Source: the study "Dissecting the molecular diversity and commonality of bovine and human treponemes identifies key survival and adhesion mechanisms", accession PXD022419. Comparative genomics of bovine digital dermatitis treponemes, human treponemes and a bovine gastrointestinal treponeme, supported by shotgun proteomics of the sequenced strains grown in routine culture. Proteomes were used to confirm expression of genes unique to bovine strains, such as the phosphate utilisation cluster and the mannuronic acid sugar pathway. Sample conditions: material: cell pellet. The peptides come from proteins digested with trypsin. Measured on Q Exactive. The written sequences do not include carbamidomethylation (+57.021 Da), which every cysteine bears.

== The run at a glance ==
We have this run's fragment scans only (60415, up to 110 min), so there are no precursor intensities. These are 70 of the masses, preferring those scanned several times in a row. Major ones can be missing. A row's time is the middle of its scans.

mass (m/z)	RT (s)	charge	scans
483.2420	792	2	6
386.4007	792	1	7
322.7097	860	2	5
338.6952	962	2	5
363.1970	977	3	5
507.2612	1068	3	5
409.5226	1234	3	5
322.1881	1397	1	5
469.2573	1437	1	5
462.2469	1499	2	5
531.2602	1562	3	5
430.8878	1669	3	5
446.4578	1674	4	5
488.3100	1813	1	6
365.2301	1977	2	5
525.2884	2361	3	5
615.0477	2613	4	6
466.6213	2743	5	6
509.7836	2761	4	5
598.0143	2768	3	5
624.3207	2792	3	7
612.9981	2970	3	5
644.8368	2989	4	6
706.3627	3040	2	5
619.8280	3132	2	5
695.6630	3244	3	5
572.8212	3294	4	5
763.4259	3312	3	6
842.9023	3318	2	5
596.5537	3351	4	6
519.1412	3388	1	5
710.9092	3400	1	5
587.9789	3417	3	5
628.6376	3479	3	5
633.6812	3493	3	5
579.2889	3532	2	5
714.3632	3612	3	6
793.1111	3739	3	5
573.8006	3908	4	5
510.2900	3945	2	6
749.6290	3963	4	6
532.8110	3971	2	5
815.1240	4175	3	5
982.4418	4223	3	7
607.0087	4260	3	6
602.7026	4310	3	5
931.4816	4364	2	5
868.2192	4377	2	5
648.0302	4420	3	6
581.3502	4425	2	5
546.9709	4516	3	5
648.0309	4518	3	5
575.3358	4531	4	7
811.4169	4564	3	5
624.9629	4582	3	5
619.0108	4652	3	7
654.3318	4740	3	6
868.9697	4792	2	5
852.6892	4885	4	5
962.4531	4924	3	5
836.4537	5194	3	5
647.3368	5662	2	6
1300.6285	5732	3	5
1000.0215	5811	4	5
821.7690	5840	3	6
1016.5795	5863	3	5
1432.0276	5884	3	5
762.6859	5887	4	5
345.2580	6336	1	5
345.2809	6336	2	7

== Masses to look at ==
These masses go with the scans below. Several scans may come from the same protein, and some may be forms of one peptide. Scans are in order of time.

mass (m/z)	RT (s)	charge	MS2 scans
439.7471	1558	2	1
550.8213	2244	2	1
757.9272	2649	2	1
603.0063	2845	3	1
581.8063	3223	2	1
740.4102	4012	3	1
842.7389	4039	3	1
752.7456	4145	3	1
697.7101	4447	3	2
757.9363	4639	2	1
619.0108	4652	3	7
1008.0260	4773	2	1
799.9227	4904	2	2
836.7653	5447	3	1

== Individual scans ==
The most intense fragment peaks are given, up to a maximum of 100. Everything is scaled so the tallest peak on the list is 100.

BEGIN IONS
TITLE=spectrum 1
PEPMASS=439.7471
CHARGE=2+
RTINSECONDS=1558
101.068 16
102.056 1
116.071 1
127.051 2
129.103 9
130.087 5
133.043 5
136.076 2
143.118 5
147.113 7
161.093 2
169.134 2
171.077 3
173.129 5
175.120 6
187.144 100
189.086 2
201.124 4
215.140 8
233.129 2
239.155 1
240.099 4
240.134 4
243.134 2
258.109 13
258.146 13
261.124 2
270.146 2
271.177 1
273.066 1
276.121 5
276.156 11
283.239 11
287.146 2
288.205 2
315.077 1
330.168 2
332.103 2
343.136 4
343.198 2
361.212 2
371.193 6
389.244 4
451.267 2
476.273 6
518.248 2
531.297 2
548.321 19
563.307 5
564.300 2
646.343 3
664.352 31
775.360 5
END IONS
Peaks accounted for: 187.144 is a2; 664.352 is y6; 258.109 is int TSS-18; 258.146 is y2-18; 276.156 is y2; 129.103 is y1-18; 215.140 is b2; 147.113 is y1; 476.273 is y4; 173.129 is int SL-28; 276.121 is int TSS; 563.307 is y5; 130.087 is y1-17; 389.244 is y3; 201.124 is int SL; 646.343 is y6-18; 171.077 is int TS-18; 189.086 is int TS; 243.134 is int LE; 161.093 is int TS-28; 330.168 is int SLE; 102.056 is immonium E
Matches:
1. TITSSLEK: confident

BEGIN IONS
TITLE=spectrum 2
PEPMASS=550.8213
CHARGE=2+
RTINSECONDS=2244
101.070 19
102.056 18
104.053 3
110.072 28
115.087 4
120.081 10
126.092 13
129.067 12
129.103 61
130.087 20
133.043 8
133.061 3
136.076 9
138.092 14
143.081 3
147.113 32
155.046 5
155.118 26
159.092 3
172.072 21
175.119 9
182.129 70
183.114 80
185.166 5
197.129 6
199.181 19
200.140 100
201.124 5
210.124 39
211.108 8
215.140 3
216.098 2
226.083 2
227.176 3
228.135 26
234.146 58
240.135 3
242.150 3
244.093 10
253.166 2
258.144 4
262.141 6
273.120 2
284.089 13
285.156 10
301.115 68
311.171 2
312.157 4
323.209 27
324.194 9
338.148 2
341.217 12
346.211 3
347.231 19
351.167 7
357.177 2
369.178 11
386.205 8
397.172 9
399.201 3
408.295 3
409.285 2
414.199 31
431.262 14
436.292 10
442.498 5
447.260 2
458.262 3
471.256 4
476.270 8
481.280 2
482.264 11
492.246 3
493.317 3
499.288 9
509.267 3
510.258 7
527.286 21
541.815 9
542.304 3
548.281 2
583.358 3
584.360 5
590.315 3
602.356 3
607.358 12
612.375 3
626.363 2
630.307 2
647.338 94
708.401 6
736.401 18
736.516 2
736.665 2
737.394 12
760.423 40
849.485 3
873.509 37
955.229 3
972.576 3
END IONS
Peaks accounted for: 200.140 is a2; 647.338 is y6; 183.114 is int IS-18; 301.115 is int GNE; 129.103 is y1-18; 234.146 is y2; 760.423 is y7; 210.124 is b2-18; 873.509 is y8; 147.113 is y1; 414.199 is int IGNE; 323.209 is b3-18; 228.135 is b2; 172.072 is int GN; 130.087 is y1-17; 199.181 is int LI-28; 347.231 is y3; 101.070 is a1; 736.401 is b7-18; 102.056 is immonium E; 341.217 is b3; 737.394 is b7-17; 607.358 is b6-18; 285.156 is int IGN; 244.093 is int NE; 436.292 is b4-18; 541.815 is prec-18^2+; 324.194 is b3-17; 211.108 is b2-17; 476.270 is y4; 201.124 is int IS; 849.485 is b8-18; 458.262 is y4-18; 227.176 is int LI; 542.304 is prec-17^2+; 972.576 is y9; 493.317 is b5-18; 590.315 is y5; 216.098 is int NE-28; 226.083 is int NE-18; 357.177 is int NEI; 630.307 is y6-17
Matches:
1. QVLIGNEISK: confident

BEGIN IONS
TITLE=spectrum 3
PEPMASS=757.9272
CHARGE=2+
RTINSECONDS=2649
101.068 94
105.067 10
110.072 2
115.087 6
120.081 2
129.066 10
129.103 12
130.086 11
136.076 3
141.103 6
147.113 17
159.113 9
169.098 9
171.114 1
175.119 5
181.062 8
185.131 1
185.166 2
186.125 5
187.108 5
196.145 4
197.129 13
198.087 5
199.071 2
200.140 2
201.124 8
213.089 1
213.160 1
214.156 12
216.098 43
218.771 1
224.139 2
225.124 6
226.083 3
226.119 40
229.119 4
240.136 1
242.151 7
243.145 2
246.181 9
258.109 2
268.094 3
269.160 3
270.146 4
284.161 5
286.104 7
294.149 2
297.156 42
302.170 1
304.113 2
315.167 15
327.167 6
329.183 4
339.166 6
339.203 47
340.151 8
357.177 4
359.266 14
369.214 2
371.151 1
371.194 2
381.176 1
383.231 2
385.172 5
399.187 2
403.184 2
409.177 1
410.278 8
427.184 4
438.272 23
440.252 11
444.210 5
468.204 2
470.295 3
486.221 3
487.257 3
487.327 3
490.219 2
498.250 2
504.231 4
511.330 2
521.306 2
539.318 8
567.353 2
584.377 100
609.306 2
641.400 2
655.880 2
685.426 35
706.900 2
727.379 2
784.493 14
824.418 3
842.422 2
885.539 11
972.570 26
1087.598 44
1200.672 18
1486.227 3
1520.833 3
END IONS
Peaks accounted for: 584.377 is y5; 339.203 is int PQL; 1087.598 is y10; 216.098 is int SQ; 297.156 is b3-18; 226.119 is int PQ; 685.426 is y6; 972.570 is y9; 438.272 is int PQLV; 147.113 is y1; 315.167 is b3; 784.493 is y7; 359.266 is y3; 129.103 is y1-18; 214.156 is int QI-28; 885.539 is y8; 440.252 is int TPQL; 130.086 is y1-17; 169.098 is b2-18; 159.113 is a2; 246.181 is y2; 201.124 is int TV; 286.104 is int DST-18; 242.151 is int QI; 327.167 is int TPQ; 198.087 is int SQ-18; 187.108 is b2; 444.210 is int SQID; 284.161 is int TVT-18; 357.177 is int QID; 229.119 is int ID; 329.183 is int SQI; 487.327 is y4; 470.295 is y4-17; 403.184 is int DSTV; 567.353 is y5-17; 185.166 is int LV-28; 304.113 is int DST; 302.170 is int TVT; 213.160 is int LV
Matches:
1. VSQIDSTVTPQLVK: confident

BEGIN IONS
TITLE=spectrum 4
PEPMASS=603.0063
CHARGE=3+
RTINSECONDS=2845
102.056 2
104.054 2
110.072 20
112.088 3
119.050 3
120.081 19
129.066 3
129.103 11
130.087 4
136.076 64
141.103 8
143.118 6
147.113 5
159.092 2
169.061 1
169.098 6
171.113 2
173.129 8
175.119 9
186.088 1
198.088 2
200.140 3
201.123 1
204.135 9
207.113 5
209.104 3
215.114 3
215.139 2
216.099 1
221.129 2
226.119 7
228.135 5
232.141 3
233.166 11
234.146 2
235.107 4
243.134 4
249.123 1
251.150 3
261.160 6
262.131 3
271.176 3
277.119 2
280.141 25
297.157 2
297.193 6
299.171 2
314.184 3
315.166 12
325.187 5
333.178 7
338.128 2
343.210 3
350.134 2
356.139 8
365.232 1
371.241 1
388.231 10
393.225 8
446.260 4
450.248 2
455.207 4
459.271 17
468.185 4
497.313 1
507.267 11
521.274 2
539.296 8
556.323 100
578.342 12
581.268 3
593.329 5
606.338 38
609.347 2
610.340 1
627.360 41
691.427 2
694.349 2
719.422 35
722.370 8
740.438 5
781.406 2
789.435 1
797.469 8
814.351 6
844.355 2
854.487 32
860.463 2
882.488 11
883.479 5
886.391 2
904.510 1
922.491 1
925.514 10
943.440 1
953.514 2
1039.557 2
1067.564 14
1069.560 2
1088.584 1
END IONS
Peaks accounted for: 556.323 is y6; 136.076 is immonium Y; 627.360 is y7; 606.338 is b7; 719.422 is b8; 854.487 is y10; 280.141 is b3; 110.072 is immonium H; 459.271 is y5; 1067.564 is b12; 578.342 is a7; 507.267 is b6; 882.488 is b9; 925.514 is y11; 388.231 is y4; 175.119 is y1; 797.469 is y9; 141.103 is int AP-28; 539.296 is y6-17; 393.225 is b4; 226.119 is int PAG; 169.098 is int AP; 143.118 is int IG-28; 325.187 is int PAGV; 740.438 is y8; 228.135 is int IGG; 207.113 is int YA-28; 235.107 is int YA; 232.141 is y2; 215.114 is y2-17; 129.066 is int AG; 251.150 is int HI; 314.184 is y7^2+; 209.104 is int AH; 262.131 is b3-18; 112.088 is immonium R-17; 450.248 is b5; 691.427 is a8; 299.171 is int AGGI; 953.514 is b10; 171.113 is int IG; 297.157 is int APAG; 365.232 is a4; 1088.584 is y12; 186.088 is int AGG
Matches:
1. AAHIGGVIYAGGIAPAGVGR: confident
Likely also present: MSHVSTGGGASLEFLEGK (3+), giving 147.113 is y1; 204.135 is y2; 333.178 is y3; 356.139 is b3; 446.260 is y4; 455.207 is b4; 593.329 is y5; 722.370 is y6; 814.351 is b9; 922.491 is y8

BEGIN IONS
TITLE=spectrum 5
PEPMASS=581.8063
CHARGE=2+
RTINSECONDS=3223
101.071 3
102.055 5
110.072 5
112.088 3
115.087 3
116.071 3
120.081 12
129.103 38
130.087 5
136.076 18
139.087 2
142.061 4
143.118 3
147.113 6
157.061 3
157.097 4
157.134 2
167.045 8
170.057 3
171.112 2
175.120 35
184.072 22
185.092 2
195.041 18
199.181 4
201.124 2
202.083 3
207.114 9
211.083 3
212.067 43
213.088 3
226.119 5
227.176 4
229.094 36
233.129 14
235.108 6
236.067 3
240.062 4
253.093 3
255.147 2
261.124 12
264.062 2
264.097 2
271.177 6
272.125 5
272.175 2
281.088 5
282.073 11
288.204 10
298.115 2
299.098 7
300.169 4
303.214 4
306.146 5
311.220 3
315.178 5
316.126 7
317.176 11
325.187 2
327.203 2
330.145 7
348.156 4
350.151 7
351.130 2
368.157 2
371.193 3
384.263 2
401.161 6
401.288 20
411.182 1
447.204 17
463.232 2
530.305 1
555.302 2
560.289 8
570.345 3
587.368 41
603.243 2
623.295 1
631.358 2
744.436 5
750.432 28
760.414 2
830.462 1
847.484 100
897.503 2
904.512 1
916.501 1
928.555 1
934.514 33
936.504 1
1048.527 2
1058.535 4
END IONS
Peaks accounted for: 847.484 is y6; 212.067 is b2-17; 587.368 is y4; 229.094 is b2; 175.120 is y1; 934.514 is y7; 750.432 is y5; 184.072 is int NS-18; 401.288 is y3; 136.076 is immonium Y; 447.204 is int PYW; 233.129 is int PY-28; 261.124 is int PY; 288.204 is y2; 560.289 is int PYWL; 299.098 is b3-17; 330.145 is int SPY-18; 316.126 is b3; 350.151 is int YW; 271.177 is y2-17; 199.181 is int LI-28; 157.097 is int SP-28; 348.156 is int SPY; 227.176 is int LI; 300.169 is int WL; 211.083 is b2-18; 202.083 is int NS; 112.088 is immonium R-17; 570.345 is y4-17; 185.092 is int SP; 272.175 is int WL-28; 298.115 is b3-18; 463.232 is int YWL; 384.263 is y3-17; 916.501 is y7-18; 830.462 is y6-17
Matches:
1. NNSPYWLIR: confident

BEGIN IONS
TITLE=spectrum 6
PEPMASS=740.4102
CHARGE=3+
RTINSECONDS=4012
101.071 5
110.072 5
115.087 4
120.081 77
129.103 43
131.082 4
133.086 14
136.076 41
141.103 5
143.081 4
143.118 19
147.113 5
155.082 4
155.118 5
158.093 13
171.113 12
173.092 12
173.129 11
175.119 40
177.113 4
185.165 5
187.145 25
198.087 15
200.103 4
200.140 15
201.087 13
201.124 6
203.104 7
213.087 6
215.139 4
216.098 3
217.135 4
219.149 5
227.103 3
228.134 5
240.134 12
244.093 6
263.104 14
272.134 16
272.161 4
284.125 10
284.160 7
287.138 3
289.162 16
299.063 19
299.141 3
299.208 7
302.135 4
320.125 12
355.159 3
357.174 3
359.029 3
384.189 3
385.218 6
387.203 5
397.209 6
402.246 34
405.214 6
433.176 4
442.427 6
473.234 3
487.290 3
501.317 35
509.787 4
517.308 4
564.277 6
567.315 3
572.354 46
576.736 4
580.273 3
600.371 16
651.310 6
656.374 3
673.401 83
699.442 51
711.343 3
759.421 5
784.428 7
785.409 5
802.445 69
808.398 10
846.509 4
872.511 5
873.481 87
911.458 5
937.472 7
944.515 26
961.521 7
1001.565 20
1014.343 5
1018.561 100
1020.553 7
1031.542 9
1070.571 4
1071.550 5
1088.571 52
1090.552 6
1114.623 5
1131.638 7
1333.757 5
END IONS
Peaks accounted for: 1018.561 is b10; 873.481 is y8; 673.401 is y6; 120.081 is immonium F; 802.445 is y7; 1088.571 is y11; 699.442 is b7; 572.354 is y5; 175.119 is y1; 501.317 is y4; 402.246 is y3; 944.515 is y9; 187.145 is int TL-28; 143.118 is int GI-28; 600.371 is b6; 289.162 is y2; 272.134 is y2-17; 198.087 is int GSA-18; 200.140 is int IN-28; 263.104 is int FD; 158.093 is y1-17; 201.087 is int AE; 320.125 is int FDG; 171.113 is int GI; 173.092 is int TA; 173.129 is int IS-28; 284.125 is int AET-18; 1031.542 is y10; 784.428 is y7-18; 1131.638 is b11; 299.208 is b3; 201.124 is int IS; 385.218 is y3-17; 1071.550 is y11-17; 1114.623 is b11-17; 785.409 is y7-17; 228.134 is int IN; 141.103 is b3-18^2+; 1070.571 is y11-18; 302.135 is int AET; 115.087 is int AA-28; 846.509 is b8; 272.161 is int TAV; 215.139 is int TL; 143.081 is int AA; 155.082 is int TA-18; 509.787 is b10^2+; 656.374 is y6-17; 487.290 is b5; 287.138 is int GSAA; 216.098 is int GSA
Matches:
1. KGISTLVFDGIGSAAETAVINR: confident

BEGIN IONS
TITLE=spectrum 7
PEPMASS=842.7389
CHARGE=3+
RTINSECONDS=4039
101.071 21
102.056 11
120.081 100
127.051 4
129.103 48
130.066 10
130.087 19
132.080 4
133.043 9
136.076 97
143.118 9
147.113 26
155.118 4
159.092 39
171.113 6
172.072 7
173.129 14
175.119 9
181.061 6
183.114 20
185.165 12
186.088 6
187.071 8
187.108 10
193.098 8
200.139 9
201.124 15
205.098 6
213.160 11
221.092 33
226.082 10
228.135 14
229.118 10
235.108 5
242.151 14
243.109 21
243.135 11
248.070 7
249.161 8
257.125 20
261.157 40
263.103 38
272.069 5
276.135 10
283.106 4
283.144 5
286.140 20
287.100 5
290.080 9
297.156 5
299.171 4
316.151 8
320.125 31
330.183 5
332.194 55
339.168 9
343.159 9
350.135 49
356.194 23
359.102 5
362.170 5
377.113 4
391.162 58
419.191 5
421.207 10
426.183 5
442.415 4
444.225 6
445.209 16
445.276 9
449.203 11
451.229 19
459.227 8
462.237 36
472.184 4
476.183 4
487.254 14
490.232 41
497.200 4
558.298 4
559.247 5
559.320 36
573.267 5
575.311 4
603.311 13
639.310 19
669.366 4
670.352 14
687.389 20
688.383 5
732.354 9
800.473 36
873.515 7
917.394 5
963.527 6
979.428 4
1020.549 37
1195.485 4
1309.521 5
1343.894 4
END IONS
Peaks accounted for: 120.081 is immonium F; 136.076 is immonium Y; 391.162 is b4; 332.194 is y3; 129.103 is y1-18; 490.232 is b5; 261.157 is y2; 263.103 is int FD; 1020.549 is y9; 800.473 is y7; 462.237 is a5; 559.320 is y5; 221.092 is int GY; 320.125 is int GFD; 147.113 is y1; 356.194 is int LQN; 243.109 is int NQ; 101.071 is a2; 183.114 is int SI-18; 286.140 is int IDG; 687.389 is y6; 130.087 is y1-17; 201.124 is int SI; 670.352 is y6-17; 228.135 is int NI; 242.151 is int LQ; 173.129 is int SI-28; 603.311 is b6; 185.165 is int VI-28; 102.056 is immonium E; 243.135 is int IE; 213.160 is int VI; 229.118 is int ID; 276.135 is b3; 133.043 is immonium C(cam); 445.276 is y4; 290.080 is int EC; 200.139 is int NI-28; 732.354 is b7; 316.151 is int SID; 193.098 is int GY-28; 248.070 is int CS; 172.072 is int GN; 963.527 is y8; 205.098 is int GF; 186.088 is int QG; 419.191 is int GFDV; 359.102 is int ECS-18; 272.069 is int EC-18; 362.170 is int FDV; 235.108 is int FD-28; 287.100 is int DGN; 979.428 is b9; 299.171 is int NIA; 476.183 is int CSID; 377.113 is int ECS
Matches:
1. AGFDVIECSIDGNQGYLQNIANK: confident

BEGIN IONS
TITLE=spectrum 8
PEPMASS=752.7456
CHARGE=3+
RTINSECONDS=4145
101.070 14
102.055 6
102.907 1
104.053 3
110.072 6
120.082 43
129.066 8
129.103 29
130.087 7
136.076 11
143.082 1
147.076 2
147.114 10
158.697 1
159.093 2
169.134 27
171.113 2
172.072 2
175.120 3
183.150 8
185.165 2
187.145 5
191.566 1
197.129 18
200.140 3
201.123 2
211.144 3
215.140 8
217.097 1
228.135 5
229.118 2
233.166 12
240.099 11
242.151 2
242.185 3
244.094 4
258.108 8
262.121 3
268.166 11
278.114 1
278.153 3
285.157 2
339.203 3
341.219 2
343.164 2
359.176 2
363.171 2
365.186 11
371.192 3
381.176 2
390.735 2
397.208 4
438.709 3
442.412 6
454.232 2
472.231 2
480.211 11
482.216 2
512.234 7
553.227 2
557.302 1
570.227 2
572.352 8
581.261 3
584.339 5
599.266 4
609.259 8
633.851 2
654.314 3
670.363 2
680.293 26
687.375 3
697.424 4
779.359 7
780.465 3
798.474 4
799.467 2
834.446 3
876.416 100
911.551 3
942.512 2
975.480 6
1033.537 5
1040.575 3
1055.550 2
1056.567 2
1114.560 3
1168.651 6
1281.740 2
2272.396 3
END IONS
Peaks accounted for: 876.416 is y8; 129.103 is y1-18; 169.134 is int VP-28; 680.293 is y6; 197.129 is int VP; 101.070 is immonium Q; 365.186 is y3; 480.211 is y4; 268.166 is int PVA; 240.099 is int EQ-18; 147.114 is y1; 215.140 is int LT; 258.108 is int EQ; 609.259 is y5; 130.087 is y1-17; 779.359 is y7; 512.234 is int PVAED; 1168.651 is b10; 102.055 is immonium E; 975.480 is y9; 228.135 is int LN; 187.145 is int LT-28; 584.339 is b5; 599.266 is int PVAEDS; 798.474 is b7; 697.424 is b6; 397.208 is int PVAE; 438.709 is y8^2+; 104.053 is immonium M; 242.185 is b2; 278.153 is y2; 200.140 is int LN-28; 911.551 is b8; 780.465 is b7-18; 371.192 is int IEQ; 339.203 is b3-18; 201.123 is int DL-28; 1281.740 is b11; 381.176 is y7-18^2+; 1055.550 is b19^2+; 229.118 is int DL; 171.113 is int VA; 242.151 is int QL; 390.735 is b7-18^2+; 341.219 is int LNL
Matches:
1. LKDLNLTIEQLVPVAEDSMK: confident

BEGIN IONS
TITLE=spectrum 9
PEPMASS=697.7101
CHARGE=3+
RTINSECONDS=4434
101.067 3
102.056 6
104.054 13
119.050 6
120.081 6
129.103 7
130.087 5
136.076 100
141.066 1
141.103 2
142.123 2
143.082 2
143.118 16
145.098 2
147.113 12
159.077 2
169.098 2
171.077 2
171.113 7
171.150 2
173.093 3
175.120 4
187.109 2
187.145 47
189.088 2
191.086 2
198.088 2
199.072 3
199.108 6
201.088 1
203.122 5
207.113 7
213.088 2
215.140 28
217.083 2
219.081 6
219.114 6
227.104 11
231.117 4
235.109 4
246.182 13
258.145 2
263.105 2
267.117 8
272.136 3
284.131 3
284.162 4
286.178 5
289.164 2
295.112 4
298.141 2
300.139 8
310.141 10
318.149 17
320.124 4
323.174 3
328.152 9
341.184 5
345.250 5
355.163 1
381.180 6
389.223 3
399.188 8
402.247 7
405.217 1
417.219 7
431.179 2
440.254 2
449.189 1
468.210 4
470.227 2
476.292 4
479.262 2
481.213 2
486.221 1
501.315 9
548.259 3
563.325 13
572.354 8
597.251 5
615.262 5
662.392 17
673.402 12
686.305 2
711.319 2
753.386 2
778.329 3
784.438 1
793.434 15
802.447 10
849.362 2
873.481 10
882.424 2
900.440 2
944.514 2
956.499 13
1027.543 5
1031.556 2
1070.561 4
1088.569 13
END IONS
Compared with scan 6, this peptide measures about 128.10 Da lighter. Recurring here: scan 6's y4, y5, y6, y7, y8, y9, y10 and y11. Shifted by that mass: that scan's b3 to 171.113 (b2 here).
Peaks accounted for: 143.118 is a2; 1088.569 is y11; 673.402 is y6; 802.447 is y7; 873.481 is y8; 501.315 is y4; 572.354 is y5; 171.113 is b2; 402.247 is y3; 102.056 is immonium E; 120.081 is immonium F; 341.184 is b4-18; 175.120 is y1; 1070.561 is y11-18; 272.136 is y2-17; 258.145 is b3; 289.164 is y2; 1031.556 is y10; 944.514 is y9; 784.438 is y7-18
Matches:
1. GISTLVFDGIGSAAETAVINR: confident
Likely also present: TLAPETASEYAYMVSMVVK (3+), giving 147.113 is y1; 215.140 is b2; 246.182 is y2; 286.178 is b3; 345.250 is y3; 476.292 is y4; 563.325 is y5; 662.392 is y6; 793.434 is y7; 900.440 is b9; 956.499 is y8

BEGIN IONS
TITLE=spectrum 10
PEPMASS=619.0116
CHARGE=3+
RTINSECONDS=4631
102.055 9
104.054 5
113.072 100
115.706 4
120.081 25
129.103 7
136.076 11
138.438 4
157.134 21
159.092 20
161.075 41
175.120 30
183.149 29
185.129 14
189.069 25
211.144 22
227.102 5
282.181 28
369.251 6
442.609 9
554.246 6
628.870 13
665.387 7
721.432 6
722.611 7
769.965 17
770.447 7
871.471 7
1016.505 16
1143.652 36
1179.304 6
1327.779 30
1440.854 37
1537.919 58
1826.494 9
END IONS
Peaks accounted for: 1537.919 is y14; 161.075 is a2; 1440.854 is y13; 1143.652 is y10; 175.120 is y1; 1327.779 is y12; 183.149 is int PL-28; 282.181 is int PLA; 189.069 is b2; 211.144 is int PL; 157.134 is int LA-28; 185.129 is int LA; 628.870 is y11^2+; 102.055 is immonium E; 871.471 is y7-17; 369.251 is int LAIA; 104.054 is immonium M; 227.102 is int EP
Matches:
1. GMEPLAIALATIDEVRR: probable

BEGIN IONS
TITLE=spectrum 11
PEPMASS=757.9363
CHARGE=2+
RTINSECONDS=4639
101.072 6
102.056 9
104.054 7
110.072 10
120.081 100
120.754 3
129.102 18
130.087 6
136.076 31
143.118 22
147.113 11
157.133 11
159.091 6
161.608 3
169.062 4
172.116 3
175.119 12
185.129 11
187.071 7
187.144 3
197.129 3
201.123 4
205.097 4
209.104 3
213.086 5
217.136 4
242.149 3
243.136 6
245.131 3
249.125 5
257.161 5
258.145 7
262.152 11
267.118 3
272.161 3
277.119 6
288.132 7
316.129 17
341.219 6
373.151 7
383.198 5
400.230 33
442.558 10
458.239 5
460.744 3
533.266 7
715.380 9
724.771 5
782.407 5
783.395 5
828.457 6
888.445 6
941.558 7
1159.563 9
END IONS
Peaks accounted for: 120.081 is immonium F; 400.230 is y3; 175.119 is y1; 185.129 is b2; 157.133 is a2; 102.056 is immonium E; 715.380 is y6; 941.558 is y8; 101.072 is immonium Q; 828.457 is y7; 383.198 is y3-17
Matches:
1. AIELFLISLDPQR: confident

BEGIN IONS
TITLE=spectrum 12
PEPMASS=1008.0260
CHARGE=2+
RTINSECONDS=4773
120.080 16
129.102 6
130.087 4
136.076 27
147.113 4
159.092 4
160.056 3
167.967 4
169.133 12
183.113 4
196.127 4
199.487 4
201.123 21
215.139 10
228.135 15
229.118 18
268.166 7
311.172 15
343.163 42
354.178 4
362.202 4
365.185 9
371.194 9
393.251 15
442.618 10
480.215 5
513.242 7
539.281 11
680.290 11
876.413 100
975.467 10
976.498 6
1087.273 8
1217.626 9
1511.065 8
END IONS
Against scan 8, the neutral mass is about 241.18 Da lighter. The peaks in common include scan 8's y1, y3, y4, y6, y8 and y9. Shifted by that mass: scan 8's b5 to 343.163 (b3 here).
Peaks accounted for: 876.413 is y8; 343.163 is b3; 201.123 is a2; 229.118 is b2; 228.135 is int LN; 680.290 is y6; 539.281 is b5-18; 215.139 is int LT; 975.467 is y9; 365.185 is y3; 371.194 is int IEQ; 268.166 is int PVA; 129.102 is y1-18; 480.215 is y4; 130.087 is y1-17; 147.113 is y1
Matches:
1. DLNLTIEQLVPVAEDSMK: probable

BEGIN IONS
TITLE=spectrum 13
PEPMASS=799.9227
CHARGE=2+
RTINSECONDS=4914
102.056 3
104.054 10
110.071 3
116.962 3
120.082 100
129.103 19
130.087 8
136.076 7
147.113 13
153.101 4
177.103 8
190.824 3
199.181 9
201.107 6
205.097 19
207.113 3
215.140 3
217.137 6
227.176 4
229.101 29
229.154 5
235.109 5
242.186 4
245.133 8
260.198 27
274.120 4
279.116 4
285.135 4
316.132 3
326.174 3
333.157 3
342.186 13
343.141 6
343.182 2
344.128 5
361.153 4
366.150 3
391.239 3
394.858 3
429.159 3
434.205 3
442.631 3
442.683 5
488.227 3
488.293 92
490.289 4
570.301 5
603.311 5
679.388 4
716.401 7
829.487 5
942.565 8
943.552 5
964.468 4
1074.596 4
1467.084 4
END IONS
Peaks accounted for: 120.082 is immonium F; 488.293 is y4; 229.101 is int PM; 260.198 is y2; 205.097 is b2; 129.103 is y1-18; 342.186 is int PML; 147.113 is y1; 104.054 is immonium M; 199.181 is int LI-28; 130.087 is y1-17; 177.103 is a2; 245.133 is int ML; 942.565 is y8; 716.401 is y6; 217.137 is int ML-28; 201.107 is int PM-28; 344.128 is int DPM; 603.311 is y5; 829.487 is y7; 235.109 is int SF; 361.153 is b4-18; 279.116 is int FM; 242.186 is y2-18; 274.120 is b3-18; 227.176 is int LI; 207.113 is int SF-28; 326.174 is int IDP; 366.150 is int SFM; 391.239 is y3
Matches:
1. FGSSFMLIIDPMLK: confident

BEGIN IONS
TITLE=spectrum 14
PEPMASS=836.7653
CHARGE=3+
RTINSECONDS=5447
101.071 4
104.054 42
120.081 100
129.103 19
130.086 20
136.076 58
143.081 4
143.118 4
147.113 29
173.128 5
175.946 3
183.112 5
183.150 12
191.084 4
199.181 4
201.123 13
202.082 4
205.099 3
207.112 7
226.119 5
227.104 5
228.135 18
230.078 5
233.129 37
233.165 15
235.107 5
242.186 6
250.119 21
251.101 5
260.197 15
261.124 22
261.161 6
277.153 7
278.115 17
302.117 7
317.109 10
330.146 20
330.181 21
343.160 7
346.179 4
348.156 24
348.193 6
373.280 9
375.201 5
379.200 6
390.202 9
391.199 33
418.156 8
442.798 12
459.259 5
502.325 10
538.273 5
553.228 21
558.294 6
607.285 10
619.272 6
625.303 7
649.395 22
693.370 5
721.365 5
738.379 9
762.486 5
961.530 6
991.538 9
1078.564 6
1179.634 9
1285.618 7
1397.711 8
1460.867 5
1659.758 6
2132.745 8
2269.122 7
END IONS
Peaks accounted for: 120.081 is immonium F; 136.076 is immonium Y; 104.054 is immonium M; 233.129 is int PY-28; 391.199 is int INY; 147.113 is y1; 348.156 is int PYS; 649.395 is y5; 261.124 is int PY; 250.119 is int NY-28; 330.181 is b3-18; 130.086 is y1-17; 330.146 is int PYS-18; 129.103 is y1-18; 228.135 is int IN; 278.115 is int NY; 233.165 is int FI-28; 260.197 is y2; 201.123 is b2; 502.325 is y4; 317.109 is int SND; 390.202 is int IFE; 738.379 is b6; 1179.634 is y10; 991.538 is y8; 373.280 is y3; 1397.711 is y12; 418.156 is int TSND; 207.112 is int SF-28; 277.153 is int YI; 343.160 is int NDI; 261.161 is int FI; 558.294 is b5-17; 1078.564 is y9; 348.193 is b3; 242.186 is y2-18; 375.201 is int FIN; 762.486 is y6; 251.101 is int YS; 183.112 is b2-18; 235.107 is int SF; 173.128 is a2; 721.365 is b6-17; 230.078 is int ND; 202.082 is int SN
Matches:
1. LSFINYIPYSMTSNDIFEILK: confident

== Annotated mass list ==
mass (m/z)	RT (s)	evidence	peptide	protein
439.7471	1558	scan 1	TITSSLEK	Alcohol dehydrogenase, iron-dependent (A0A0B7GWS6)
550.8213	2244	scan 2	QVLIGNEISK	Efflux ABC transporter, permease protein (A0A0B7GYC3)
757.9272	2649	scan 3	VSQIDSTVTPQLVK	Efflux ABC transporter, permease protein (A0A0B7GYC3)
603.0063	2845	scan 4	AAHIGGVIYAGGIAPAGVGR	Alcohol dehydrogenase, iron-dependent (A0A0B7GWS6)
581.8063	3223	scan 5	NNSPYWLIR	Efflux ABC transporter, permease protein (A0A0B7GYC3)
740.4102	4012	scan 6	KGISTLVFDGIGSAAETAVINR	Alcohol dehydrogenase, iron-dependent (A0A0B7GWS6)
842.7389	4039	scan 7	AGFDVIECSIDGNQGYLQNIANK	Efflux ABC transporter, permease protein (A0A0B7GYC3)
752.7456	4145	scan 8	LKDLNLTIEQLVPVAEDSMK	Alcohol dehydrogenase, iron-dependent (A0A0B7GWS6)
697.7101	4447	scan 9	GISTLVFDGIGSAAETAVINR	Alcohol dehydrogenase, iron-dependent (A0A0B7GWS6)
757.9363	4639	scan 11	AIELFLISLDPQR	Alcohol dehydrogenase, iron-dependent (A0A0B7GWS6)
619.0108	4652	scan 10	GMEPLAIALATIDEVRR	Alcohol dehydrogenase, iron-dependent (A0A0B7GWS6)
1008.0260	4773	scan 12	DLNLTIEQLVPVAEDSMK	Alcohol dehydrogenase, iron-dependent (A0A0B7GWS6)
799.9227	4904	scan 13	FGSSFMLIIDPMLK	Alcohol dehydrogenase, iron-dependent (A0A0B7GWS6)
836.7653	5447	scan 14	LSFINYIPYSMTSNDIFEILK	Alcohol dehydrogenase, iron-dependent (A0A0B7GWS6)

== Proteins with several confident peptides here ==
- Scans 1, 4, 6, 8, 9, 10, 11, 12, 13 and 14: 10 peptides of Alcohol dehydrogenase, iron-dependent (FUT82_01120, A0A0B7GWS6, Treponema phagedenis). These scans cover residues 29-42, 49-78, 85-104, 218-230, 312-328 and 339-379 of its 382 residues.
- Scans 2, 3, 5 and 7: 4 peptides of Efflux ABC transporter, permease protein (TPHV1_40110, A0A0B7GYC3, Treponema phagedenis). These scans cover residues 119-127, 136-145 and 202-238 of its 378 residues.